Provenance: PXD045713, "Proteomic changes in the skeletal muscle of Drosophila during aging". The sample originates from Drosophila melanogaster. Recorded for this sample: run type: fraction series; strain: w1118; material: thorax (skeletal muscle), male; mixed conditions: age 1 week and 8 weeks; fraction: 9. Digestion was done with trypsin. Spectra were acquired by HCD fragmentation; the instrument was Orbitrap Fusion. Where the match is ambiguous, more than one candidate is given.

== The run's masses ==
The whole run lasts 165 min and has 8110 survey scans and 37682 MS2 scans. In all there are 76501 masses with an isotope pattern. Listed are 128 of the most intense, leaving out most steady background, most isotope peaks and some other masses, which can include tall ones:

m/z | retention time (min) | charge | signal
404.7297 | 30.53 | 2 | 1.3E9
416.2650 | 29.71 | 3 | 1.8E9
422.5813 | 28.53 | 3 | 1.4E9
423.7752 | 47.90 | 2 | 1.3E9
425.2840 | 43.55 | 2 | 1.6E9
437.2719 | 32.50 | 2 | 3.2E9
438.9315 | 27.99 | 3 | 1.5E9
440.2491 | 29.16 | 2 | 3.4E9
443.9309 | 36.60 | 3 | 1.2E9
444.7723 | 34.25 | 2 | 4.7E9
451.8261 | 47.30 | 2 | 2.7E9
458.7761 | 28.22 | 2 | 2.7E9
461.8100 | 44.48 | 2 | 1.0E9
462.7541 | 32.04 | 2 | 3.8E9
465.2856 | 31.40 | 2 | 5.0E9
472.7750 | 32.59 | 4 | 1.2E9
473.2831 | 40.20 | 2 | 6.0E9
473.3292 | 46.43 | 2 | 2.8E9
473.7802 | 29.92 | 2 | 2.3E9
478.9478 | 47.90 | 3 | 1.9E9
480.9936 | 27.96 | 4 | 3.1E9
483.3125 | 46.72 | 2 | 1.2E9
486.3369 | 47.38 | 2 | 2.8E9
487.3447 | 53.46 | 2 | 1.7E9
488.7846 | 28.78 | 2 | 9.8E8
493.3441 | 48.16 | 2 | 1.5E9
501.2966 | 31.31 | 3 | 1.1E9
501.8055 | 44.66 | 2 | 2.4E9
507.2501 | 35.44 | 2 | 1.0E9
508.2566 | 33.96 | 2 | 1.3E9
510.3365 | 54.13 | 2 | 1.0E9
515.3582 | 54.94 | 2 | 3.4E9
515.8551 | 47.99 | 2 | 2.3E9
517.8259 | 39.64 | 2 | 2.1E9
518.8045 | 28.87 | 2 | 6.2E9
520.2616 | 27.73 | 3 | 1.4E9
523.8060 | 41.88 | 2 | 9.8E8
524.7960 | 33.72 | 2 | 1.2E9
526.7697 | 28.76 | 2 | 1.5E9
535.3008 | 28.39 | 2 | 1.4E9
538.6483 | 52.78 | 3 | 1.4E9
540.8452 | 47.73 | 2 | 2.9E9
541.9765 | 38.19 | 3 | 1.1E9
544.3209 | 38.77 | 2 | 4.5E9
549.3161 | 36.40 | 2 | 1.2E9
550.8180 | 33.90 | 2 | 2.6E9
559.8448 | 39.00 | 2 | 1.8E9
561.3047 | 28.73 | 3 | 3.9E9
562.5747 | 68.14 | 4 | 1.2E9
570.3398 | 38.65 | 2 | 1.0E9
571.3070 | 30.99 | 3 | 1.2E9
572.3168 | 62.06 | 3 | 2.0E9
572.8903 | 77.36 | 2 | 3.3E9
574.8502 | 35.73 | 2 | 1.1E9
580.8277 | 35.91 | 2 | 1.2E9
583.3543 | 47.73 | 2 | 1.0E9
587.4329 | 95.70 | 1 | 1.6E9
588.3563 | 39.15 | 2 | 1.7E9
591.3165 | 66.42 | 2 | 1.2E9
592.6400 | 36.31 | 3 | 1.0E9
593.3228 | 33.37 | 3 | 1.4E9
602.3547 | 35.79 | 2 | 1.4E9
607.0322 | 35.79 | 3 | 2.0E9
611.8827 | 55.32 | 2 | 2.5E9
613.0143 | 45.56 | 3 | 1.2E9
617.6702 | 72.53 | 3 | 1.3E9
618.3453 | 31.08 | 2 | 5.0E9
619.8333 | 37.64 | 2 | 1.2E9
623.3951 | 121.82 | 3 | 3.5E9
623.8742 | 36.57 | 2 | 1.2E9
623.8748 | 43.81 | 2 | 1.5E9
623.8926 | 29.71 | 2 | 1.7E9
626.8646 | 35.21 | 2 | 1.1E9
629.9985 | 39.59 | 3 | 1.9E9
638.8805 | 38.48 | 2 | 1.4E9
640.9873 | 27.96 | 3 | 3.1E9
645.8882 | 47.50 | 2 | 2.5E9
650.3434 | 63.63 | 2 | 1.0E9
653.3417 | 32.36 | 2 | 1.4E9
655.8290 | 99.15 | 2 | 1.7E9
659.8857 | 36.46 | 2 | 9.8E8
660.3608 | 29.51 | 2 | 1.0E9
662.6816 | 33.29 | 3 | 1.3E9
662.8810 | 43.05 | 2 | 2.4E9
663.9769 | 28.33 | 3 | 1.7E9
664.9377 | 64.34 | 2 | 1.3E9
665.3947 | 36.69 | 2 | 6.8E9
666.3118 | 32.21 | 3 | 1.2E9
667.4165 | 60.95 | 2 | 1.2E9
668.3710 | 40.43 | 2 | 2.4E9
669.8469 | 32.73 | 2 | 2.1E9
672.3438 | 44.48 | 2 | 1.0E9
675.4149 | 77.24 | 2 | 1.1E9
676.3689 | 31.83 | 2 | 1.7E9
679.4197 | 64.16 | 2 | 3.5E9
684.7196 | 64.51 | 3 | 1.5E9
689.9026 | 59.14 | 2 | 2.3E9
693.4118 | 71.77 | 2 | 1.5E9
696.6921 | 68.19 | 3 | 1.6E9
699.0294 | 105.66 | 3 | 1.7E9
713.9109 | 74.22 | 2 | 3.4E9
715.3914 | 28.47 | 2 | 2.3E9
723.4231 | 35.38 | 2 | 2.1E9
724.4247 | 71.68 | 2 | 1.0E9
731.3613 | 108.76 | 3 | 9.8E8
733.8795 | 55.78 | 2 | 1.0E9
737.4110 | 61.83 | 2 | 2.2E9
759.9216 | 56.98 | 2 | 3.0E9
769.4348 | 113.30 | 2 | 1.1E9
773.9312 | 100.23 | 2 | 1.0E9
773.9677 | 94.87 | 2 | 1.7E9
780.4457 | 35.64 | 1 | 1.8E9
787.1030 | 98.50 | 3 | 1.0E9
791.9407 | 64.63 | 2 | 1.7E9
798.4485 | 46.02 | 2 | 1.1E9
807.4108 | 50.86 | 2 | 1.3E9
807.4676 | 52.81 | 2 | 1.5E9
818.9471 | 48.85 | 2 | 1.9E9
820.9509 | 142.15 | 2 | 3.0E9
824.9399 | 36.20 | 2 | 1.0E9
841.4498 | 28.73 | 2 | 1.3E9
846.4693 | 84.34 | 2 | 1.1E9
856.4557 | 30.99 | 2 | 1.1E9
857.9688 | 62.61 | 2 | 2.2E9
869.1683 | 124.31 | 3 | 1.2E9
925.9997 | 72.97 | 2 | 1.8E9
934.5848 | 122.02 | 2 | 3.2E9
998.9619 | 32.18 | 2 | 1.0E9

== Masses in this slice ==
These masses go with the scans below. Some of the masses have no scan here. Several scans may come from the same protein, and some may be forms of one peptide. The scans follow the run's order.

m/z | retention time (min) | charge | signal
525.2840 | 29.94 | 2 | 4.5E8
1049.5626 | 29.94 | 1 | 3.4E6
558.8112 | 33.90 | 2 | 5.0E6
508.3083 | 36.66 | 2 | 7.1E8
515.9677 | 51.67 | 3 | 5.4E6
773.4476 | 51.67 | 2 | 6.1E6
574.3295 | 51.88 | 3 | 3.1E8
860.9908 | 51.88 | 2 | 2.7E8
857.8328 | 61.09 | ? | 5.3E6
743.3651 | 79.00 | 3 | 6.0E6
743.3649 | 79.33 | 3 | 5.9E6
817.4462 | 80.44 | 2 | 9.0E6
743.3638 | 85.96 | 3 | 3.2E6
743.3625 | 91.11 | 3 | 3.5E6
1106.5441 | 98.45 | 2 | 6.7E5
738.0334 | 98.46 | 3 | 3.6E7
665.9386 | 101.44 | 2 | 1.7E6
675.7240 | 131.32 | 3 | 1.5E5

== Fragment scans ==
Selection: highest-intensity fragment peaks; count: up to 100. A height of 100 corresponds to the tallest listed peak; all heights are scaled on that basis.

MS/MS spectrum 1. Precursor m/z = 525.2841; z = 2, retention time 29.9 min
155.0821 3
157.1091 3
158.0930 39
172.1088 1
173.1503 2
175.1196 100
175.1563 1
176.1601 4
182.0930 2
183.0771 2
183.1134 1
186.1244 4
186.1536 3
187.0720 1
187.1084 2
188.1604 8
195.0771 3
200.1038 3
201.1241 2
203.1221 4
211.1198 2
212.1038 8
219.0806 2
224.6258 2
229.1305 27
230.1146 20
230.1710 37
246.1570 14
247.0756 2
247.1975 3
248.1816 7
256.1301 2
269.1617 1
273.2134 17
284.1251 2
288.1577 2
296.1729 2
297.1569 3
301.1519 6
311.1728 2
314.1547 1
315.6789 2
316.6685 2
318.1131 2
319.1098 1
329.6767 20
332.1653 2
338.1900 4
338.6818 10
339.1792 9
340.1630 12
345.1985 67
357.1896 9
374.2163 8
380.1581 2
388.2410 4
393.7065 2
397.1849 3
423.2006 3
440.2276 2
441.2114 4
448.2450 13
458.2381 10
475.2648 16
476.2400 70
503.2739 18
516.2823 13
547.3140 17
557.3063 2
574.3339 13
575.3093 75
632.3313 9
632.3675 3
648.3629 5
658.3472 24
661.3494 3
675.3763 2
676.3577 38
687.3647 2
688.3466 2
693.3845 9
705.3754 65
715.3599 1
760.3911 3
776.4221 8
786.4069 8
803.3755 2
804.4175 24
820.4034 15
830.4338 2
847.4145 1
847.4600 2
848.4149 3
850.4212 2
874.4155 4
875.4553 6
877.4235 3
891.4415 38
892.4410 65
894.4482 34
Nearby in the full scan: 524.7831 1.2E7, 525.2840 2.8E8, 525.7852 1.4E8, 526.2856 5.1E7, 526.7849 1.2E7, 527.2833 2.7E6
Candidate: (tmt)-DMVTQAR
Confidence in the match: confident, 99%
Source protein: BcDNA.GH08312 (Sap-r, Q9Y125)
Ion assignments:
175.1196,y1
575.3093,b3
476.2400,b2
345.1985,b1
705.3754,y6
158.0930,y1-NH3
676.3577,b4
230.1710,cleaved tag
229.1305,y2-NH3
658.3472,b4-H2O
804.4175,b5
230.1146,internal-TQ
547.3140,a3
475.2648,y4
246.1570,y2
448.2450,a2
574.3339,y5
516.2823,parent-H2O(2+)
458.2381,y4-NH3
357.1896,y3-NH3
212.1038,internal-TQ-H2O
786.4069,b5-H2O
776.4221,a5
374.2163,y3
301.1519,internal-TQA
875.4553,b6
648.3629,a4
157.1091,y1-H2O
200.1038,internal-QA
847.4600,a6
688.3466,y6-NH3
332.1653,internal-MVT
687.3647,y6-H2O
201.1241,internal-VT
314.1547,internal-MVT-H2O
172.1088,internal-QA-CO
183.1134,internal-VT-H2O

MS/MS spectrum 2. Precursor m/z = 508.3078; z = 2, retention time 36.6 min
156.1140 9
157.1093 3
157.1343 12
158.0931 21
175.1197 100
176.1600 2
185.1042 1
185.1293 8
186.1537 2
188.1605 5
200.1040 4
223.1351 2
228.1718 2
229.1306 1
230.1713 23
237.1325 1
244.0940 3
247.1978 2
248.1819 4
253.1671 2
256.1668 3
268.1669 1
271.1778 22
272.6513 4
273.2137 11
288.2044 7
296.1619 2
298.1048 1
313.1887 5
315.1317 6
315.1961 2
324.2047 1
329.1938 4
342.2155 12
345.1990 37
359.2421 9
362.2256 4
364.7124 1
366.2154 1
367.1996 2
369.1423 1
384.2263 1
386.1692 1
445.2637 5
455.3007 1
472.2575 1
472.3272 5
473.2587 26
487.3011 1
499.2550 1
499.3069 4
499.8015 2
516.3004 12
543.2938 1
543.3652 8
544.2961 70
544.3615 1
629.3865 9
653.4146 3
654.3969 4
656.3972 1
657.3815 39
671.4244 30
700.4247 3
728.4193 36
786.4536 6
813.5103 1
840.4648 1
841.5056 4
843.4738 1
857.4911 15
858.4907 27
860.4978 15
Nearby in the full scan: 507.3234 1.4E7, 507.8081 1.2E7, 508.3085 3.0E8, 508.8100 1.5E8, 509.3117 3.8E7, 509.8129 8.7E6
Candidate: (tmt)-DQAIALR
Confidence in the match: tentative, 50%
Alternatives: (tmt)-DQALAIR (tentative, 50%)
The I/L forms fit the peaks equally well.
Source protein: General odorant-binding protein 56d (Obp56d, Q8SY61) (or a close relative)
Ion assignments (first sequence):
175.1197,y1
544.2961,b3
657.3815,b4
345.1990,b1
728.4193,b5
671.4244,y6
473.2587,b2
230.1713,cleaved tag
271.1778,y2-NH3
158.0931,y1-NH3
157.1343,internal-AI-CO
342.2155,y3-NH3
516.3004,a3
359.2421,y3
629.3865,a4
185.1293,internal-AI
543.3652,y5
288.2044,y2
313.1887,internal-QAI
472.3272,y4
445.2637,a2
200.1040,internal-QA
654.3969,y6-NH3
499.3069,parent-H2O(2+)
841.5056,b6
700.4247,a5
157.1093,y1-H2O
256.1668,internal-AIA
499.8015,parent-NH3(2+)
455.3007,y4-NH3
384.2263,internal-QAIA
813.5103,a6

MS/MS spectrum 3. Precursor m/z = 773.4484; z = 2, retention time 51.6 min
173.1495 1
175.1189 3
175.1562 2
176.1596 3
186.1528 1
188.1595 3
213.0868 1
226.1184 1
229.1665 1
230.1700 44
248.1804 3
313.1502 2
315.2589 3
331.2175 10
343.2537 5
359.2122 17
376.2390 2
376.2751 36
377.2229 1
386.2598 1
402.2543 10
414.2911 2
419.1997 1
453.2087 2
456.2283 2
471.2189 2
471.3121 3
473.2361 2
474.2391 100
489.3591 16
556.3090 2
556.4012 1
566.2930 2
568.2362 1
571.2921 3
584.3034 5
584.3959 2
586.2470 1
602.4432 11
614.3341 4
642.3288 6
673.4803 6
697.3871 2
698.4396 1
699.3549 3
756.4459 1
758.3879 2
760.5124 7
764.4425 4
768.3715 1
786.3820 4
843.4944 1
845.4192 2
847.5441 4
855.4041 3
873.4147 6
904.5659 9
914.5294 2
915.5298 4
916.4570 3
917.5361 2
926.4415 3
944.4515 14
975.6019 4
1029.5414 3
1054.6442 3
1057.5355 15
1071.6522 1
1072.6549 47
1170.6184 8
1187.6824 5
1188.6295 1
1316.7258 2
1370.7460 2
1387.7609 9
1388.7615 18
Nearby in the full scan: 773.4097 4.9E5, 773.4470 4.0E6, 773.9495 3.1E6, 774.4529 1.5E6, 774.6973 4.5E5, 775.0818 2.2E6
Candidate: (tmt)-EDPAGSSALIK(tmt)
Confidence in the match: confident, 99%
Source protein: RE04643p (CG5290, Q5U160)
Ion assignments:
474.2391,b2
1072.6549,y9
230.1700,cleaved tag
376.2751,y1
359.2122,b1
489.3591,y2
1057.5355,b9
944.4515,b8
602.4432,y3
331.2175,a1
904.5659,y7
1170.6184,b10
760.5124,y5
642.3288,b4
673.4803,y4
873.4147,b7
1187.6824,y10
847.5441,y6
614.3341,a4
786.3820,b6
764.4425,parent-H2O(2+)
975.6019,y8
699.3549,b5
916.4570,a8
571.2921,b3
1054.6442,y9-H2O
1029.5414,a9
855.4041,b7-H2O
926.4415,b8-H2O
471.2189,internal-PAGSSA
758.3879,a6
313.1502,internal-PAGS
456.2283,b2-H2O
845.4192,a7
768.3715,b6-H2O
226.1184,internal-PAG
213.0868,internal-DP

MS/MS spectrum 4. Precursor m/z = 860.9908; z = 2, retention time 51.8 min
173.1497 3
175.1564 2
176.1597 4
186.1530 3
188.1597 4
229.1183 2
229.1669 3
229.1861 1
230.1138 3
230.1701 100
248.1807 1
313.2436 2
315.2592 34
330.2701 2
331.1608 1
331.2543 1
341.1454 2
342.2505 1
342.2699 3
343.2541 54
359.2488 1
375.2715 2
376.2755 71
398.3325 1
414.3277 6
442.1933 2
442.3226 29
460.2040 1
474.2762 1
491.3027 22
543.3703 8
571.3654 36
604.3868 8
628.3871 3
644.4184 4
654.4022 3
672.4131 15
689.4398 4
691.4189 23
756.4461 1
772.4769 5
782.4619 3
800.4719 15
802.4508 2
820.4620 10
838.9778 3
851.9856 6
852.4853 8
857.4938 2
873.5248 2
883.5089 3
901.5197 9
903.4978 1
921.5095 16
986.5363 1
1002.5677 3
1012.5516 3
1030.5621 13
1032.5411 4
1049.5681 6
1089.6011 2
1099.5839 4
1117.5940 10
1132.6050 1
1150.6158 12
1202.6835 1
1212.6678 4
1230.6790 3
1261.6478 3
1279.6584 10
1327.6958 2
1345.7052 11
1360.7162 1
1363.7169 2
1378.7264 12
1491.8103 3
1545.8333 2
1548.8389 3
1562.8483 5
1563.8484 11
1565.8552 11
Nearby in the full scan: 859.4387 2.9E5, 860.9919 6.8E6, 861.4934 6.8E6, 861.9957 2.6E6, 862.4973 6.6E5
Candidate: (tmt)-IVETQTESIDK(tmt)
Confidence in the match: confident, 99%
Source protein: Amino acid transporter (Eaat1, A0A6H2EJK0)
Ion assignments:
230.1701,cleaved tag
376.2755,y1
343.2541,b1
571.3654,b3
315.2592,a1
442.3226,b2
691.4189,y4
491.3027,y2
921.5095,y6
672.4131,b4
800.4719,b5
1030.5621,b7
1150.6158,y8
1378.7264,y10
1345.7052,b10
820.4620,y5
1279.6584,y9
1117.5940,b8
901.5197,b6
604.3868,y3
543.3703,a3
852.4853,parent-NH3(2+)
1049.5681,y7
851.9856,parent-H2O(2+)
414.3277,a2
772.4769,a5
1099.5839,b8-H2O
644.4184,a4
1032.5411,y7-NH3
1212.6678,b9-H2O
782.4619,b5-H2O
1012.5516,b7-H2O
654.4022,b4-H2O
1261.6478,y9-H2O
1002.5677,a7
883.5089,b6-H2O
230.1138,internal-TQ
1230.6790,b9
802.4508,y5-H2O
873.5248,a6
229.1183,internal-VE
1089.6011,a8
1327.6958,b10-H2O
1132.6050,y8-H2O
903.4978,y6-H2O
1360.7162,y10-H2O
359.2488,y1-NH3
474.2762,y2-NH3
460.2040,internal-ETQT
1202.6835,a9
331.1608,internal-TQT

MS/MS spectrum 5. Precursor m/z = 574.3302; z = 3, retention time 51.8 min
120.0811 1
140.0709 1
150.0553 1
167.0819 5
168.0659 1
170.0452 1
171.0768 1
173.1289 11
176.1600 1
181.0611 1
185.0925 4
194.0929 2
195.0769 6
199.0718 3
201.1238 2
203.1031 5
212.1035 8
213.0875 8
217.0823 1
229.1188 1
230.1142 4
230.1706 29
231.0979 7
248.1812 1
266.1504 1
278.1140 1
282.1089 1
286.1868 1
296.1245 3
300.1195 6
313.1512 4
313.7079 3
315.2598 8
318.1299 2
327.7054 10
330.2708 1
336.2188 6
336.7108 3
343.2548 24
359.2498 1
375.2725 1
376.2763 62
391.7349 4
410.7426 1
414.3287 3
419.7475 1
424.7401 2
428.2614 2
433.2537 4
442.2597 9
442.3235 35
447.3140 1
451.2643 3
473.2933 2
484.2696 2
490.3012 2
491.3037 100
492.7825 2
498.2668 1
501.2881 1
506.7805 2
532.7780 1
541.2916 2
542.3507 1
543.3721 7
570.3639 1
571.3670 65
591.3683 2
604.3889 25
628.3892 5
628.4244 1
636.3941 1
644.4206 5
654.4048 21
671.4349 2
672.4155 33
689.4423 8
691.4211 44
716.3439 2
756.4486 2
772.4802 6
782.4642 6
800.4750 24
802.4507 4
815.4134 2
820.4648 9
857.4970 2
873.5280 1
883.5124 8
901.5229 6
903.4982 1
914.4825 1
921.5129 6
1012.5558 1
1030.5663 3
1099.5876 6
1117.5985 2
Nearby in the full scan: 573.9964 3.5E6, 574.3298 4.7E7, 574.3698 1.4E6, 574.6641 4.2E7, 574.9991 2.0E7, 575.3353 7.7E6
Same neutral mass as scan 4, at another charge and at about the same time. Recurring here: that scan's b7, b8, y1, y2, y3, y4, y5 and y6.
Candidate: (tmt)-IVETQTESIDK(tmt)
Confidence in the match: confident, 99%
Source protein: Amino acid transporter (Eaat1, A0A6H2EJK0)
Ion assignments:
491.3037,y2
571.3670,b3
376.2763,y1
691.4211,y4
442.3235,b2
672.4155,b4
230.1706,cleaved tag
604.3889,y3
343.2548,b1
800.4750,b5
654.4048,b4-H2O
173.1289,internal-SI-CO
820.4648,y5
315.2598,a1
212.1035,internal-TQ-H2O
883.5124,b6-H2O
213.0875,internal-ET-H2O
543.3721,a3
231.0979,internal-ET
300.1195,internal-TES-H2O
1099.5876,b8-H2O
921.5129,y6
772.4802,a5
782.4642,b5-H2O
901.5229,b6
203.1031,internal-ET-CO
644.4206,a4
230.1142,internal-TQ
802.4507,y5-H2O
199.0718,internal-ES-H2O
414.3287,a2
1030.5663,b7
473.2933,y2-H2O
318.1299,internal-TES
201.1238,internal-SI
1117.5985,b8
873.5280,a6
217.0823,internal-ES
359.2498,y1-NH3
903.4982,y6-H2O
229.1188,internal-VE
1012.5558,b7-H2O

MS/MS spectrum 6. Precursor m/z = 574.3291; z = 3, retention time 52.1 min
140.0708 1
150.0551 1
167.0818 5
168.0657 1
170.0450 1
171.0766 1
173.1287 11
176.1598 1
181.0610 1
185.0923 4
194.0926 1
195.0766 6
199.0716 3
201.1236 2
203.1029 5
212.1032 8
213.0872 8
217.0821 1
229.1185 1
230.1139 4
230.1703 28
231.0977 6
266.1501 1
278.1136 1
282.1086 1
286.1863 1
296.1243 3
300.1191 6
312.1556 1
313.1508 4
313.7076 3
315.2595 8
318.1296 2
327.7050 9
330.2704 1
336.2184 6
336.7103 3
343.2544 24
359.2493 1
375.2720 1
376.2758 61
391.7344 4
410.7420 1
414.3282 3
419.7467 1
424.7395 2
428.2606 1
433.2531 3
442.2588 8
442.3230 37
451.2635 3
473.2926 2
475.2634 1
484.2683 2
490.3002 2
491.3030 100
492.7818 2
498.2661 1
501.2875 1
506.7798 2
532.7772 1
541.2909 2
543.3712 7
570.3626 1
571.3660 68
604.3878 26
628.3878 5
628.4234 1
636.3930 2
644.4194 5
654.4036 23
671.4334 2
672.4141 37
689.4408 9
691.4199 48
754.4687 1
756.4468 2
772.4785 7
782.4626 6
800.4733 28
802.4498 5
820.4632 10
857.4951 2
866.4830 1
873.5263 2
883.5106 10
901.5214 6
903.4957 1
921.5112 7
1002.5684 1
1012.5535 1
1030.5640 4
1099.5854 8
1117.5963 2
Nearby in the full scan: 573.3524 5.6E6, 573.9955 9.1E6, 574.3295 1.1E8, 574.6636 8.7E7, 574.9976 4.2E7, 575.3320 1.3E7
The same neutral mass as scan 4, at another charge and at about the same time. Shared peaks include that scan's b7, b8, y1, y2, y3, y4, y5 and y6.
Candidate: (tmt)-IVETQTESIDK(tmt)
Confidence in the match: confident, 99%
Source protein: Amino acid transporter (Eaat1, A0A6H2EJK0)
Ion assignments:
491.3030,y2
571.3660,b3
376.2758,y1
691.4199,y4
672.4141,b4
442.3230,b2
230.1703,cleaved tag
800.4733,b5
604.3878,y3
343.2544,b1
654.4036,b4-H2O
173.1287,internal-SI-CO
820.4632,y5
883.5106,b6-H2O
315.2595,a1
1099.5854,b8-H2O
212.1032,internal-TQ-H2O
213.0872,internal-ET-H2O
921.5112,y6
772.4785,a5
543.3712,a3
300.1191,internal-TES-H2O
901.5214,b6
782.4626,b5-H2O
231.0977,internal-ET
802.4498,y5-H2O
644.4194,a4
203.1029,internal-ET-CO
230.1139,internal-TQ
1030.5640,b7
199.0716,internal-ES-H2O
414.3282,a2
473.2926,y2-H2O
201.1236,internal-SI
318.1296,internal-TES
1117.5963,b8
873.5263,a6
903.4957,y6-H2O
229.1185,internal-VE
1012.5535,b7-H2O
217.0821,internal-ES
1002.5684,a7
359.2493,y1-NH3

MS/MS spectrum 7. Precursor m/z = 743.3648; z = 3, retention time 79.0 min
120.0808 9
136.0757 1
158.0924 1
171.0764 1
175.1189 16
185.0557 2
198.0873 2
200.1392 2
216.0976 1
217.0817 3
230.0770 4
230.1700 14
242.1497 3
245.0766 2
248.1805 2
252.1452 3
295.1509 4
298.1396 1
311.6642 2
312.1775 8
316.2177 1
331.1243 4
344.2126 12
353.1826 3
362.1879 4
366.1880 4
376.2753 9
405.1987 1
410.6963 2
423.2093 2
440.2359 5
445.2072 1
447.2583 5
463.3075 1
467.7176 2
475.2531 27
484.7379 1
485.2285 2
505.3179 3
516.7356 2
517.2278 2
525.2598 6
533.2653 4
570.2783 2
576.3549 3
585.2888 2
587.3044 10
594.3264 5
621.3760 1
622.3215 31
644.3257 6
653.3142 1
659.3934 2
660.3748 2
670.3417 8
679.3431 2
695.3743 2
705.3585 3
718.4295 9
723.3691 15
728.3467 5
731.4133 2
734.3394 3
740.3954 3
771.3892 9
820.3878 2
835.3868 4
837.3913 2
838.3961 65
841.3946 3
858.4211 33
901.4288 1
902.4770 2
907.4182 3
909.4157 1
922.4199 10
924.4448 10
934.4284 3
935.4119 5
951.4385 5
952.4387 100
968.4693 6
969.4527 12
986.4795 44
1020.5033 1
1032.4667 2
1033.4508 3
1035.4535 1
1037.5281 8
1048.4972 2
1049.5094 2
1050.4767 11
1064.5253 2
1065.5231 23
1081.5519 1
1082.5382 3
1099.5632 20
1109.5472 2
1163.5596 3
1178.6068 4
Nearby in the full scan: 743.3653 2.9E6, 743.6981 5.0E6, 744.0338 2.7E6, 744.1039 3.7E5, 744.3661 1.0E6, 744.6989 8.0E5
Candidate: (tmt)-NMFTDNIIQSTM(ox)FQHR
Confidence in the match: confident, 99%
Source protein: Amino acid transporter (Eaat1, A0A6H2EJK0)
Ion assignments:
952.4387,b6
838.3961,b5
986.4795,y8-CH4SO
858.4211,y7-CH4SO
622.3215,b3
475.2531,b2
1065.5231,b7
1099.5632,y9-CH4SO
175.1189,y1
723.3691,b4
230.1700,cleaved tag
344.2126,b1
1050.4767,y8
924.4448,a6
587.3044,y4
922.4199,y7
771.3892,y6-CH4SO
120.0808,F immonium
1037.5281,a7
670.3417,y5-CH4SO
312.1775,y2
447.2583,a2
440.2359,y3
935.4119,b6-NH3
594.3264,a3
230.0770,internal-DN
295.1509,y2-NH3
1178.6068,b8
331.1243,internal-TDN
835.3868,y6
217.0817,internal-TD
1163.5596,y9
934.4284,b6-H2O
734.3394,y5
1033.4508,y8-NH3
705.3585,b4-H2O
242.1497,internal-IQ
570.2783,y4-NH3
1049.5094,b7-NH3 isotope
1048.4972,b7-NH3
423.2093,y3-NH3
1032.4667,y8-H2O
517.2278,y8-NH3(2+)
198.0873,internal-QS-H2O
820.3878,b5-H2O
695.3743,a4
516.7356,y8-H2O(2+)
316.2177,a1
158.0924,y1-NH3
216.0976,internal-QS

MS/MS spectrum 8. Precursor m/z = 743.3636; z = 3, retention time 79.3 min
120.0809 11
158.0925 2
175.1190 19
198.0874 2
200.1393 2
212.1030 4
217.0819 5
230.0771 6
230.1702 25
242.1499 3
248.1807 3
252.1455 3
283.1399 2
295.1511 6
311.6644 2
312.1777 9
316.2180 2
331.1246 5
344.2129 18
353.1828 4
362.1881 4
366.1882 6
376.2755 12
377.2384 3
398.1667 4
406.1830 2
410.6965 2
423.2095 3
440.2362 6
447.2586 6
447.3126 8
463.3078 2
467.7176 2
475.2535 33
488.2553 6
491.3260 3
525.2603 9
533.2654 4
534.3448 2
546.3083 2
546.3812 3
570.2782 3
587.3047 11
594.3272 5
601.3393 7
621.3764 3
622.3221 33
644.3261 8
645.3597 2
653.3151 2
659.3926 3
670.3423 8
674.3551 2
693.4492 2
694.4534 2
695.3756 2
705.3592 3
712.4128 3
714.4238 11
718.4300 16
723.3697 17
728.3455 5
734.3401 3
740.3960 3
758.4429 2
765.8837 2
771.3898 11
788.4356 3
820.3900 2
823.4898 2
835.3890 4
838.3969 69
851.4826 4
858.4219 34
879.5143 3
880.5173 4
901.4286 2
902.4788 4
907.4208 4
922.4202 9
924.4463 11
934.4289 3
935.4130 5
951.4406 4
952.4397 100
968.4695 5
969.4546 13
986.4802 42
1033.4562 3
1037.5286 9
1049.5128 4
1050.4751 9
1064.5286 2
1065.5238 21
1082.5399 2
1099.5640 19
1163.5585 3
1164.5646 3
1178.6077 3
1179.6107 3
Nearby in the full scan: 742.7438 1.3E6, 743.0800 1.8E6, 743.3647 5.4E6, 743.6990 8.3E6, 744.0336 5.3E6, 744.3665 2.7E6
Same precursor as scan 7 and at about the same time. Shared peaks include scan 7's y2, y3, y4, y5, y6, y7, y8 and y9.
Candidate: (tmt)-NMFTDNIIQSTM(ox)FQHR
Confidence in the match: confident, 99%
Source protein: Amino acid transporter (Eaat1, A0A6H2EJK0)
Ion assignments:
952.4397,b6
838.3969,b5
986.4802,y8-CH4SO
858.4219,y7-CH4SO
475.2535,b2
622.3221,b3
230.1702,cleaved tag
1065.5238,b7
175.1190,y1
1099.5640,y9-CH4SO
344.2129,b1
723.3697,b4
771.3898,y6-CH4SO
587.3047,y4
120.0809,F immonium
924.4463,a6
312.1777,y2
922.4202,y7
1050.4751,y8
1037.5286,a7
670.3423,y5-CH4SO
440.2362,y3
447.2586,a2
295.1511,y2-NH3
230.0771,internal-DN
935.4130,b6-NH3
594.3272,a3
217.0819,internal-TD
331.1246,internal-TDN
835.3890,y6
242.1499,internal-IQ
1164.5646,y9 isotope
705.3592,b4-H2O
1163.5585,y9
934.4289,b6-H2O
1179.6107,b8 isotope
734.3401,y5
1033.4562,y8-NH3
1178.6077,b8
570.2782,y4-NH3
423.2095,y3-NH3
158.0925,y1-NH3
316.2180,a1
695.3756,a4
820.3900,b5-H2O
Probably mixed in: (tmt)-EEILHPNADVGEFVAK(tmt), charge 3, m/z 742.74; its peaks: y1 376.2755, y2 447.3126, b2 488.2553, y3 546.3812, b3 601.3393, y4 693.4492, b4 714.4238, b5 851.4826, y6 879.5143

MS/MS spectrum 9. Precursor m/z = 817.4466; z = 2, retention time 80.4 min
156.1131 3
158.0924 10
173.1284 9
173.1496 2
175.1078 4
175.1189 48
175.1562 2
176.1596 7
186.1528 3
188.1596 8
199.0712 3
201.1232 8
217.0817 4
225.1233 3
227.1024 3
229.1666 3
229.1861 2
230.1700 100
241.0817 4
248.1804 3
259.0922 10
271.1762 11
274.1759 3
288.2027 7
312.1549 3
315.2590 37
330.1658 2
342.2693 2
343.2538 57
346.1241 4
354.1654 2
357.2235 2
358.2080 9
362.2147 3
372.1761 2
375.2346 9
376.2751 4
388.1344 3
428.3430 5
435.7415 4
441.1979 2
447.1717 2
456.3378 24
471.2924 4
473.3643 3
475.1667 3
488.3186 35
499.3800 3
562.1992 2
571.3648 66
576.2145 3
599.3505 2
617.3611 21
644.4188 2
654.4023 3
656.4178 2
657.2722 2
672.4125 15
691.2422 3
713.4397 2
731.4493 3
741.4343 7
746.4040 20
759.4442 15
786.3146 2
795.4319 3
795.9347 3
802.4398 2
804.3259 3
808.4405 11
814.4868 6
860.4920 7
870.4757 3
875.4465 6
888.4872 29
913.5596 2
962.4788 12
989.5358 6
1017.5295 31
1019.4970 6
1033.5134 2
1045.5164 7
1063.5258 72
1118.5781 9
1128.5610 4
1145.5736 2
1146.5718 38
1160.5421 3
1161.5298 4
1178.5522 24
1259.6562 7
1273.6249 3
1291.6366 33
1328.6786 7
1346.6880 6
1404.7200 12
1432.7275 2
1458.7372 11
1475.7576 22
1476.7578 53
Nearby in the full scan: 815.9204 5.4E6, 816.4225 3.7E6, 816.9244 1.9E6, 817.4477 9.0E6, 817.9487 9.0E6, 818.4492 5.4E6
Candidate: (tmt)-LLDTSEEELSLR
Confidence in the match: confident, 99%
Source protein: RE04643p (CG5290, Q5U160)
Ion assignments:
230.1700,cleaved tag
1063.5258,y9
571.3648,b3
343.2538,b1
175.1189,y1
1146.5718,b8
315.2590,a1
488.3186,y4
1291.6366,y11
1017.5295,b7
888.4872,b6
1178.5522,y10
456.3378,b2
617.3611,y5
746.4040,y6
672.4125,b4
759.4442,b5
962.4788,y8
808.4405,parent-H2O(2+)
271.1762,y2-NH3
158.0924,y1-NH3
259.0922,internal-EE
173.1284,internal-LS-CO
1118.5781,a8
358.2080,y3-NH3
375.2346,y3
201.1232,internal-LS
288.2027,y2
1328.6786,b10-H2O
741.4343,b5-H2O
1259.6562,b9
860.4920,a6
1045.5164,y9-H2O
875.4465,y7
1346.6880,b10
989.5358,a7
428.3430,a2
471.2924,y4-NH3
241.0817,internal-EE-H2O
1128.5610,b8-H2O
1161.5298,y10-NH3
217.0817,internal-DT
346.1241,internal-SEE
870.4757,b6-H2O
388.1344,internal-EEE
1273.6249,y11-H2O
312.1549,internal-LDT-H2O
475.1667,internal-SEEE
731.4493,a5
199.0712,internal-DT-H2O
654.4023,b4-H2O
1160.5421,y10-H2O
357.2235,y3-H2O
644.4188,a4
447.1717,internal-TSEE
354.1654,internal-EEL-H2O
330.1658,internal-LDT
372.1761,internal-EEL
599.3505,y5-H2O

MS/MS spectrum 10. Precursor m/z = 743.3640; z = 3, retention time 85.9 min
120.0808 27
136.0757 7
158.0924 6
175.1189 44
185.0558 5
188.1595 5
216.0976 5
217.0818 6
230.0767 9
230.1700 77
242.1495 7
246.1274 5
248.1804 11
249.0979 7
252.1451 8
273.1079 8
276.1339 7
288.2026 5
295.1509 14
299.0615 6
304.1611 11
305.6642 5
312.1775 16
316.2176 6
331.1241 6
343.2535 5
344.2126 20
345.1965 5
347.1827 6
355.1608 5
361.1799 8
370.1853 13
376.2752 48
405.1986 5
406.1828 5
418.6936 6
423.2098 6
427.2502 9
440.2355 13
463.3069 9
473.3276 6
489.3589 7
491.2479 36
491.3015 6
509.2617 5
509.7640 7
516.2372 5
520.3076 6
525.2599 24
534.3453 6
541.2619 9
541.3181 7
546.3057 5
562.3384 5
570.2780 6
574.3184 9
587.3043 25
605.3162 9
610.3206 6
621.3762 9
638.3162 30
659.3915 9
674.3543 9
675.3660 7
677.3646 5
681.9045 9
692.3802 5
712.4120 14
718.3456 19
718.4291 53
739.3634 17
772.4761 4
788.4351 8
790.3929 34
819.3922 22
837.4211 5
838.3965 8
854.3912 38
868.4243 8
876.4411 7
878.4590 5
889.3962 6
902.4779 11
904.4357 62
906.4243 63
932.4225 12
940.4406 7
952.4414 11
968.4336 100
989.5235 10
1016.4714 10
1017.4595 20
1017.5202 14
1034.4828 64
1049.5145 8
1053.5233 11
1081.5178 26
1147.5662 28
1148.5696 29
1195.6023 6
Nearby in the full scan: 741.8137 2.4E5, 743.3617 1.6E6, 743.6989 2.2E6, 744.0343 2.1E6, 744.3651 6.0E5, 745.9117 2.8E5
The same precursor as scan 8, but 7 min later. A modification may sit on another residue here, which would move the fragments between the two sites. The peaks in common include that scan's b1, y1, y2, y3 and y4.
Candidate: (tmt)-NM(ox)FTDNIIQSTMFQHR
Confidence in the match: confident, 99%
Source protein: Amino acid transporter (Eaat1, A0A6H2EJK0)
Ion assignments:
968.4336,b6
230.1700,cleaved tag
1034.4828,y8
906.4243,y7
904.4357,b6-CH4SO
175.1189,y1
854.3912,b5
491.2479,b2
790.3929,b5-CH4SO
638.3162,b3
1148.5696,y9 isotope
1147.5662,y9
120.0808,F immonium
1081.5178,b7
587.3043,y4
819.3922,y6
1017.4595,y8-NH3
344.2126,b1
718.3456,y5
739.3634,b4
312.1775,y2
1017.5202,b7-CH4SO
295.1509,y2-NH3
440.2355,y3
1053.5233,a7
1016.4714,y8-H2O
230.0767,internal-DN
574.3184,b3-CH4SO
427.2502,b2-CH4SO
675.3660,b4-CH4SO
940.4406,a6
276.1339,internal-FQ
242.1495,internal-IQ
889.3962,y7-NH3
331.1241,internal-TDN
570.2780,y4-NH3
423.2098,y3-NH3
217.0818,internal-TD
610.3206,a3
158.0924,y1-NH3
316.2176,a1
216.0976,internal-QS

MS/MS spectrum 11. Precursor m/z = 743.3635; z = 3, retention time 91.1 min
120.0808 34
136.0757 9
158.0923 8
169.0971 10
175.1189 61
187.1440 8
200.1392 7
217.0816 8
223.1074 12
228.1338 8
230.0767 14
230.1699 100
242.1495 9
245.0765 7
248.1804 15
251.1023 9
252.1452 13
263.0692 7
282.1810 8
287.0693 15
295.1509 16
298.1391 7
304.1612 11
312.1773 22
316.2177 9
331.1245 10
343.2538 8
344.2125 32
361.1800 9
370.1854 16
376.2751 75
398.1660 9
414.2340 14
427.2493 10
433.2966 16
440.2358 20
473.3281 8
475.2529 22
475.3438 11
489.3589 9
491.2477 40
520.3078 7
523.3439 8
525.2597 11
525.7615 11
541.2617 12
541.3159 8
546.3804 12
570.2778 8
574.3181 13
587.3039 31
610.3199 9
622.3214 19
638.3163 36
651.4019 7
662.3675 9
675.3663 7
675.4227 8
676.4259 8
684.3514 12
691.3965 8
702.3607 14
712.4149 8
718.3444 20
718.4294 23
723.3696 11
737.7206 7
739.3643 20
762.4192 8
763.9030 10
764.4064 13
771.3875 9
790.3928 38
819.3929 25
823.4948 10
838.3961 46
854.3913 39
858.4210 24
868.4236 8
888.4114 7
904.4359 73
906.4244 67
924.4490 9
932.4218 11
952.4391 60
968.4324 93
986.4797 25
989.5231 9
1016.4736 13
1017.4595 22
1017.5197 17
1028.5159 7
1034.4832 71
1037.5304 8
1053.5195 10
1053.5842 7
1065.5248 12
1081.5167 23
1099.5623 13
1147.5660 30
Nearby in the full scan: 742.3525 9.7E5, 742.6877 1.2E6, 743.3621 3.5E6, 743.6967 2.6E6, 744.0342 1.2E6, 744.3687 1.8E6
Same precursor as scan 8, but 12 min later. A modification may sit on another residue here, which would move the fragments between the two sites. Recurring here: that scan's b1, y1, y2, y3 and y4.
Candidate: (tmt)-NM(ox)FTDNIIQSTMFQHR
Confidence in the match: confident, 99%
Source protein: Amino acid transporter (Eaat1, A0A6H2EJK0)
Ion assignments:
230.1699,cleaved tag
968.4324,b6
904.4359,b6-CH4SO
1034.4832,y8
906.4244,y7
175.1189,y1
491.2477,b2
854.3913,b5
790.3928,b5-CH4SO
638.3163,b3
120.0808,F immonium
344.2125,b1
587.3039,y4
1147.5660,y9
819.3929,y6
1081.5167,b7
312.1773,y2
1017.4595,y8-NH3
718.3444,y5
440.2358,y3
739.3643,b4
622.3214,y10-NH3(2+)
1017.5197,b7-CH4SO
295.1509,y2-NH3
230.0767,internal-DN
1016.4736,y8-H2O
574.3181,b3-CH4SO
1053.5195,a7
427.2493,b2-CH4SO
331.1245,internal-TDN
316.2177,a1
610.3199,a3
242.1495,internal-IQ
158.0923,y1-NH3
217.0816,internal-TD
228.1338,internal-NI
570.2778,y4-NH3
675.3663,b4-CH4SO
888.4114,y7-H2O
200.1392,internal-NI-CO

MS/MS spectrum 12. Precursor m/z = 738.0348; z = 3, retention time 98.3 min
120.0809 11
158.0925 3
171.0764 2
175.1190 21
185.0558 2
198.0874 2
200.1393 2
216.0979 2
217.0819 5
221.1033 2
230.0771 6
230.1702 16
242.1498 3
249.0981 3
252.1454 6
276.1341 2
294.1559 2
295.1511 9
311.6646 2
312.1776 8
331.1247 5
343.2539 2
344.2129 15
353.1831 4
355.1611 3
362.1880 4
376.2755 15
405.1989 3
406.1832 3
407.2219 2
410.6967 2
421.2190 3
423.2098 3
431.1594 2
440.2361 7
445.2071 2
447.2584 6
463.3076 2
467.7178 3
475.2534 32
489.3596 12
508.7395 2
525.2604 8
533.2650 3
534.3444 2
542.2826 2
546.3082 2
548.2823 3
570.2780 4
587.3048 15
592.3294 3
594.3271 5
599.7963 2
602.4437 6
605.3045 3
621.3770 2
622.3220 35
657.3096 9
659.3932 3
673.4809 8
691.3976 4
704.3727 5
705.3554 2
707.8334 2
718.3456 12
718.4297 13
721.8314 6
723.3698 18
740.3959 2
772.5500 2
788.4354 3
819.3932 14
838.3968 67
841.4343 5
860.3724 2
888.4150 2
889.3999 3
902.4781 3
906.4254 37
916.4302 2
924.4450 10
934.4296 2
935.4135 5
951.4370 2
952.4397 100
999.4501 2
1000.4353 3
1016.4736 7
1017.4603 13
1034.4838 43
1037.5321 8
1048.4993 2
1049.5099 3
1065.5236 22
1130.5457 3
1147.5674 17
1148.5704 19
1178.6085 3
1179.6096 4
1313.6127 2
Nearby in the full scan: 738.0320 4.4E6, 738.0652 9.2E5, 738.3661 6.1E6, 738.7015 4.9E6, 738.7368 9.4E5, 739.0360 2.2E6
Against scan 11, the neutral mass is about 15.99 Da lighter. Recurring here: that scan's y2, y3, y4, y5, y6, y7, y8 and y9. Moved by the same mass: that scan's b2 to 475.2534, b3 to 622.3220, b4 to 723.3698, b5 to 838.3968, b6 to 952.4397.
Candidate: (tmt)-NMFTDNIIQSTMFQHR
Confidence in the match: confident, 99%
Source protein: Amino acid transporter (Eaat1, A0A6H2EJK0)
Ion assignments:
952.4397,b6
838.3968,b5
1034.4838,y8
906.4254,y7
622.3220,b3
475.2534,b2
1065.5236,b7
175.1190,y1
1148.5704,y9 isotope
723.3698,b4
1147.5674,y9
230.1702,cleaved tag
344.2129,b1
587.3048,y4
819.3932,y6
1017.4603,y8-NH3
718.3456,y5
120.0809,F immonium
924.4450,a6
295.1511,y2-NH3
1037.5321,a7
312.1776,y2
440.2361,y3
1016.4736,y8-H2O
230.0771,internal-DN
447.2584,a2
594.3271,a3
331.1247,internal-TDN
217.0819,internal-TD
935.4135,b6-NH3
570.2780,y4-NH3
1179.6096,b8 isotope
1178.6085,b8
889.3999,y7-NH3
158.0925,y1-NH3
242.1498,internal-IQ
423.2098,y3-NH3
1130.5457,y9-NH3
934.4296,b6-H2O
705.3554,b4-H2O
508.7395,y8-H2O(2+)
216.0979,internal-QS
294.1559,y4(2+)
888.4150,y7-H2O
445.2071,y7-NH3(2+)
276.1341,internal-FQ
198.0874,internal-QS-H2O
1048.4993,b7-NH3

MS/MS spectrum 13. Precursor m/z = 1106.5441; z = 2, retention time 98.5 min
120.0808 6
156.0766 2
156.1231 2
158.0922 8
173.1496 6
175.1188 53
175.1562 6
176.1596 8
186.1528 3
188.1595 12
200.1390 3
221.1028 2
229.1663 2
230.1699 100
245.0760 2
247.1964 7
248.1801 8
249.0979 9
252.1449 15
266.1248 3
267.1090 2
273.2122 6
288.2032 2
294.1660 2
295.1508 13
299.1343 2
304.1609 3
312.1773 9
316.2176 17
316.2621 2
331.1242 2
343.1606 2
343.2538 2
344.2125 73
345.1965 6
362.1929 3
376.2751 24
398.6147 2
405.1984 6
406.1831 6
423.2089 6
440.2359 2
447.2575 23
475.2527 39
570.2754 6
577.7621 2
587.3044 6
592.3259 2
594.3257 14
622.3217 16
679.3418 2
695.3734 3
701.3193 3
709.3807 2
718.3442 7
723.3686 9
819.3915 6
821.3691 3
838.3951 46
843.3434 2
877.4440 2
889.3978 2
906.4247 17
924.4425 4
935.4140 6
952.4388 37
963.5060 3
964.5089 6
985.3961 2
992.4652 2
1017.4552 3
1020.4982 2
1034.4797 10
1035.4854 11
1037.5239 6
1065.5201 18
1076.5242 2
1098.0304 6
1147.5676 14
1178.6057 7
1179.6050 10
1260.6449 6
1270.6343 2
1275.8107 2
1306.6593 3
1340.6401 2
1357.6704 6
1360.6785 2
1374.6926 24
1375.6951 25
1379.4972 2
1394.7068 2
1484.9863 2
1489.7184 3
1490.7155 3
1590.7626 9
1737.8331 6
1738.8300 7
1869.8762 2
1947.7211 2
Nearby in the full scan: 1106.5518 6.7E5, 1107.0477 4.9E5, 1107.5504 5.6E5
Same neutral mass as scan 12, in a different charge state and at about the same time. Recurring here: scan 12's y2, y3, y4, y5, y6, y7, y8 and y9.
Candidate: (tmt)-NMFTDNIIQSTMFQHR
Confidence in the match: confident, 99%
Source protein: Amino acid transporter (Eaat1, A0A6H2EJK0)
Ion assignments:
230.1699,cleaved tag
344.2125,b1
175.1188,y1
838.3951,b5
475.2527,b2
952.4388,b6
1375.6951,b10-H2O
1374.6926,y11
447.2575,a2
1065.5201,b7
316.2176,a1
906.4247,y7
622.3217,b3
1147.5676,y9
594.3257,a3
295.1508,y2-NH3
1035.4854,y8 isotope
1034.4797,y8
1590.7626,y13
312.1773,y2
723.3686,b4
158.0922,y1-NH3
1178.6057,b8
1738.8300,y14 isotope
718.3442,y5
1037.5239,a7
935.4140,b6-NH3
1260.6449,y10
120.0808,F immonium
1098.0304,parent-NH3(2+)
570.2754,y4-NH3
423.2089,y3-NH3
1357.6704,y11-NH3
1737.8331,y14
819.3915,y6
587.3044,y4
924.4425,a6
1490.7155,y12 isotope
821.3691,b5-NH3
1017.4552,y8-NH3
1489.7184,y12
695.3734,a4
266.1248,internal-QH
1306.6593,b9
701.3193,y5-NH3
889.3978,y7-NH3
440.2359,y3
331.1242,internal-TDN
679.3418,y11-NH3(2+)
294.1660,y2-H2O
343.1606,internal-DNI

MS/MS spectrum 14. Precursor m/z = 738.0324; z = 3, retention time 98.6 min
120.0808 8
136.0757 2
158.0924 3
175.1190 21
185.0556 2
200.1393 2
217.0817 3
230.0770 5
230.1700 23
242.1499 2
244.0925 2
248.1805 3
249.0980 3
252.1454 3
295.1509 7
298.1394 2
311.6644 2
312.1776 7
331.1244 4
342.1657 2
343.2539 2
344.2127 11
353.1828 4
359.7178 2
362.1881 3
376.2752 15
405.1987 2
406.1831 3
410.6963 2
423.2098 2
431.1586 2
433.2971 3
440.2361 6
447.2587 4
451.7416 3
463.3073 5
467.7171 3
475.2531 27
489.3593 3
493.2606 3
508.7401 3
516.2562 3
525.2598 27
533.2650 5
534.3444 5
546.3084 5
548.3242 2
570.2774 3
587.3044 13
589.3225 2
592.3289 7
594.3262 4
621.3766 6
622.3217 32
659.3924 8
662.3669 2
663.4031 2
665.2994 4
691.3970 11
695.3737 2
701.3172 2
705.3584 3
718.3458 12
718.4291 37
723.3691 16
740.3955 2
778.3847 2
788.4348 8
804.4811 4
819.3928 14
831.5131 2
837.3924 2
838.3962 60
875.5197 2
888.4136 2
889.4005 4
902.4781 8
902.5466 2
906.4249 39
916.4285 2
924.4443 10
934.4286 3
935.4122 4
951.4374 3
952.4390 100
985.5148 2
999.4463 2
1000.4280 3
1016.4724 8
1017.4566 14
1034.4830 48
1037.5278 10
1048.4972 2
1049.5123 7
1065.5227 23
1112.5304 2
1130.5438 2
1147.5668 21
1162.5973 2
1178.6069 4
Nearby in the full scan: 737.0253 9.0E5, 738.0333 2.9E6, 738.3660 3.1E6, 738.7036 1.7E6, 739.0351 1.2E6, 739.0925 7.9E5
Same neutral mass as scan 13, at another charge and at about the same time. Recurring here: that scan's y2, y3, y4, y5, y6, y7, y8 and y9.
Candidate: (tmt)-NMFTDNIIQSTMFQHR
Confidence in the match: confident, 99%
Source protein: Amino acid transporter (Eaat1, A0A6H2EJK0)
Ion assignments:
952.4390,b6
838.3962,b5
1034.4830,y8
906.4249,y7
622.3217,b3
475.2531,b2
230.1700,cleaved tag
1065.5227,b7
175.1190,y1
1147.5668,y9
723.3691,b4
819.3928,y6
1017.4566,y8-NH3
587.3044,y4
718.3458,y5
344.2127,b1
924.4443,a6
1037.5278,a7
120.0808,F immonium
1016.4724,y8-H2O
312.1776,y2
295.1509,y2-NH3
440.2361,y3
230.0770,internal-DN
331.1244,internal-TDN
594.3262,a3
935.4122,b6-NH3
1178.6069,b8
447.2587,a2
889.4005,y7-NH3
217.0817,internal-TD
508.7401,y8-H2O(2+)
705.3584,b4-H2O
934.4286,b6-H2O
570.2774,y4-NH3
158.0924,y1-NH3
242.1499,internal-IQ
888.4136,y7-H2O
695.3737,a4
423.2098,y3-NH3
701.3172,y5-NH3
1130.5438,y9-NH3
1048.4972,b7-NH3

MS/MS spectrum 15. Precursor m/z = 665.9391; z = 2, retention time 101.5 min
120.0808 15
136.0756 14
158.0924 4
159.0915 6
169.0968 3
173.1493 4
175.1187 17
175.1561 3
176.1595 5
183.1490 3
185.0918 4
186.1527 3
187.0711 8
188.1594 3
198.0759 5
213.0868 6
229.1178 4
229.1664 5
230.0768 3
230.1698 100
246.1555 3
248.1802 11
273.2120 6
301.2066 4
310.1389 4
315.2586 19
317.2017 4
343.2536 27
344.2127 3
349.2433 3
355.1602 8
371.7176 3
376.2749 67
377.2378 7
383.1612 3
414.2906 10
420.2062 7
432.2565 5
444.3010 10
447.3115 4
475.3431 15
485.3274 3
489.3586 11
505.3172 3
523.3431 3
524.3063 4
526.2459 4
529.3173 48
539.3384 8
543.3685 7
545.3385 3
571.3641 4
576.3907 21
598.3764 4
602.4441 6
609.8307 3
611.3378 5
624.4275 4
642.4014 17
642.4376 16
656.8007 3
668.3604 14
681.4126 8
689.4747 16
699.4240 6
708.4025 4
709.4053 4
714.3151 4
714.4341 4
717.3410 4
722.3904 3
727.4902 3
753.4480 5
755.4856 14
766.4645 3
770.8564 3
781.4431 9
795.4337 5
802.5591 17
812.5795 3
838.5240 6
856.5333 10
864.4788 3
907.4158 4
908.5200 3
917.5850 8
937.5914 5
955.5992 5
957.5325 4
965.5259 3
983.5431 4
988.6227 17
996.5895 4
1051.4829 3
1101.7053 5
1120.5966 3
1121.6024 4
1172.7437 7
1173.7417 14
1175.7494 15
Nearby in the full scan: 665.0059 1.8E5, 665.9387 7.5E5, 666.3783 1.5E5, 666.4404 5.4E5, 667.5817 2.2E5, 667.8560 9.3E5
Candidate: (tmt)-VAEILTVK(tmt)
Confidence in the match: fairly confident, 95%
Source protein: Aconitate hydratase, mitochondrial (mAcon2, Q8T4D6)
Ion assignments:
230.1698,cleaved tag
376.2749,y1
529.3173,b3
576.3907,y3
802.5591,y5
642.4014,b4
689.4747,y4
475.3431,y2
755.4856,b5
856.5333,b6
838.5240,b6-H2O
955.5992,b7
937.5914,b7-H2O
727.4902,a5

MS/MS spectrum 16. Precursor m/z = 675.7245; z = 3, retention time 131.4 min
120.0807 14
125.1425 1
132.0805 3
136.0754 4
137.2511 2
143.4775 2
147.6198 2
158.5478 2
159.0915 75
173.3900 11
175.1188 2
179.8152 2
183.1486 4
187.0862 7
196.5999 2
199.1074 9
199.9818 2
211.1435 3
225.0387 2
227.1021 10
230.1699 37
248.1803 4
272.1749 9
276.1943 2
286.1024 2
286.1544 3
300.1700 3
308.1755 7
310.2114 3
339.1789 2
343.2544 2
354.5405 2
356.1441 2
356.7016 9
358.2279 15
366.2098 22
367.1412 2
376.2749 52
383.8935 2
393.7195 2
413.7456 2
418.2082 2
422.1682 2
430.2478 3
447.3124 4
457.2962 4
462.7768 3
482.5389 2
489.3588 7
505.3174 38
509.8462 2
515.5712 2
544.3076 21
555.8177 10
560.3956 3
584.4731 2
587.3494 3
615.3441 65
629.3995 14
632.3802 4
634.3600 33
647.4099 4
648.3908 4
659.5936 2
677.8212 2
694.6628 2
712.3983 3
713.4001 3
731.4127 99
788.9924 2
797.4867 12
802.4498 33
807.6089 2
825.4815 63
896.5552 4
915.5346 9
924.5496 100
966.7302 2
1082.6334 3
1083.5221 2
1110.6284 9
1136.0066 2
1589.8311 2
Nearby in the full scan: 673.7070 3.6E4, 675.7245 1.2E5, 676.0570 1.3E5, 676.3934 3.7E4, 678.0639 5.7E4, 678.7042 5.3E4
Candidate: (tmt)-QWAPIVWLAPEEK(tmt)
Confidence in the match: confident, 99%
Source protein: Uncharacterized protein, isoform C (CG32415, Q8IQ55)
Ion assignments:
924.5496,b6
731.4127,y4
159.0915,W immonium
615.3441,b3
825.4815,b5
376.2749,y1
505.3174,y2
230.1699,cleaved tag
802.4498,y5
634.3600,y3
366.2098,y4(2+)
544.3076,b2
358.2279,b1
797.4867,a5
227.1021,internal-PE
915.5346,y6
1110.6284,b7
199.1074,internal-PE-CO
272.1749,internal-WL-CO
896.5552,a6
183.1486,internal-PI-CO
300.1700,internal-WL
286.1544,internal-VW
211.1435,internal-PI
1082.6334,a7
310.2114,internal-PIV
587.3494,a3
713.4001,y4-H2O
712.3983,b4
356.1441,internal-PEE

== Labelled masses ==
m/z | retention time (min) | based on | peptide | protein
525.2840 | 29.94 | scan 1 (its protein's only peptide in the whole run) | (tmt)-DMVTQAR | Sap-r (rests on one peptide)
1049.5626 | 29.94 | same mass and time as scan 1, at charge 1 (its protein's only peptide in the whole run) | (tmt)-DMVTQAR | Sap-r (rests on one peptide)
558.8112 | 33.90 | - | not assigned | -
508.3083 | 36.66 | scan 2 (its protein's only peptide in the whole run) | (tmt)-DQAIALR (I or L uncertain) | Obp56d (or a close relative) (rests on one peptide)
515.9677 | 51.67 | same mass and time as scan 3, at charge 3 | (tmt)-EDPAGSSALIK(tmt) | RE04643p (Q5U160)
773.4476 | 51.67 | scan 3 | (tmt)-EDPAGSSALIK(tmt) | RE04643p (Q5U160)
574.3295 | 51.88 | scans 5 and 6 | (tmt)-IVETQTESIDK(tmt) | Eaat1
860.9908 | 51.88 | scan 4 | (tmt)-IVETQTESIDK(tmt) | Eaat1
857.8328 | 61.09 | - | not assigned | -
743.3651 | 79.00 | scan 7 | (tmt)-NMFTDNIIQSTM(ox)FQHR | Eaat1
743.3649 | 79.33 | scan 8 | (tmt)-NMFTDNIIQSTM(ox)FQHR | Eaat1
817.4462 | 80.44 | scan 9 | (tmt)-LLDTSEEELSLR | RE04643p (Q5U160)
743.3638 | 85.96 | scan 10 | (tmt)-NM(ox)FTDNIIQSTMFQHR | Eaat1
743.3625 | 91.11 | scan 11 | (tmt)-NM(ox)FTDNIIQSTMFQHR | Eaat1
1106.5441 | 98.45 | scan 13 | (tmt)-NMFTDNIIQSTMFQHR | Eaat1
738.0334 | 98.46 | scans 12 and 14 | (tmt)-NMFTDNIIQSTMFQHR | Eaat1
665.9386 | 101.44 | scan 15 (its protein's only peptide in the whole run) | (tmt)-VAEILTVK(tmt) | mAcon2 (rests on one peptide)
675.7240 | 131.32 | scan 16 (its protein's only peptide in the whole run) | (tmt)-QWAPIVWLAPEEK(tmt) | Uncharacterized protein, isoform C (Q8IQ55) (rests on one peptide)

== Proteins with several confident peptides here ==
- Scans 3 and 9: 2 peptides of RE04643p (CG5290, Q5U160). These scans cover residues 379-390 and 643-653 of its 798 residues.
- Scans 4, 5, 6, 7, 8, 10, 11, 12, 13 and 14: 2 peptides of Amino acid transporter (Eaat1, A0A6H2EJK0). These scans cover residues 125-135 and 151-166 of its 523 residues.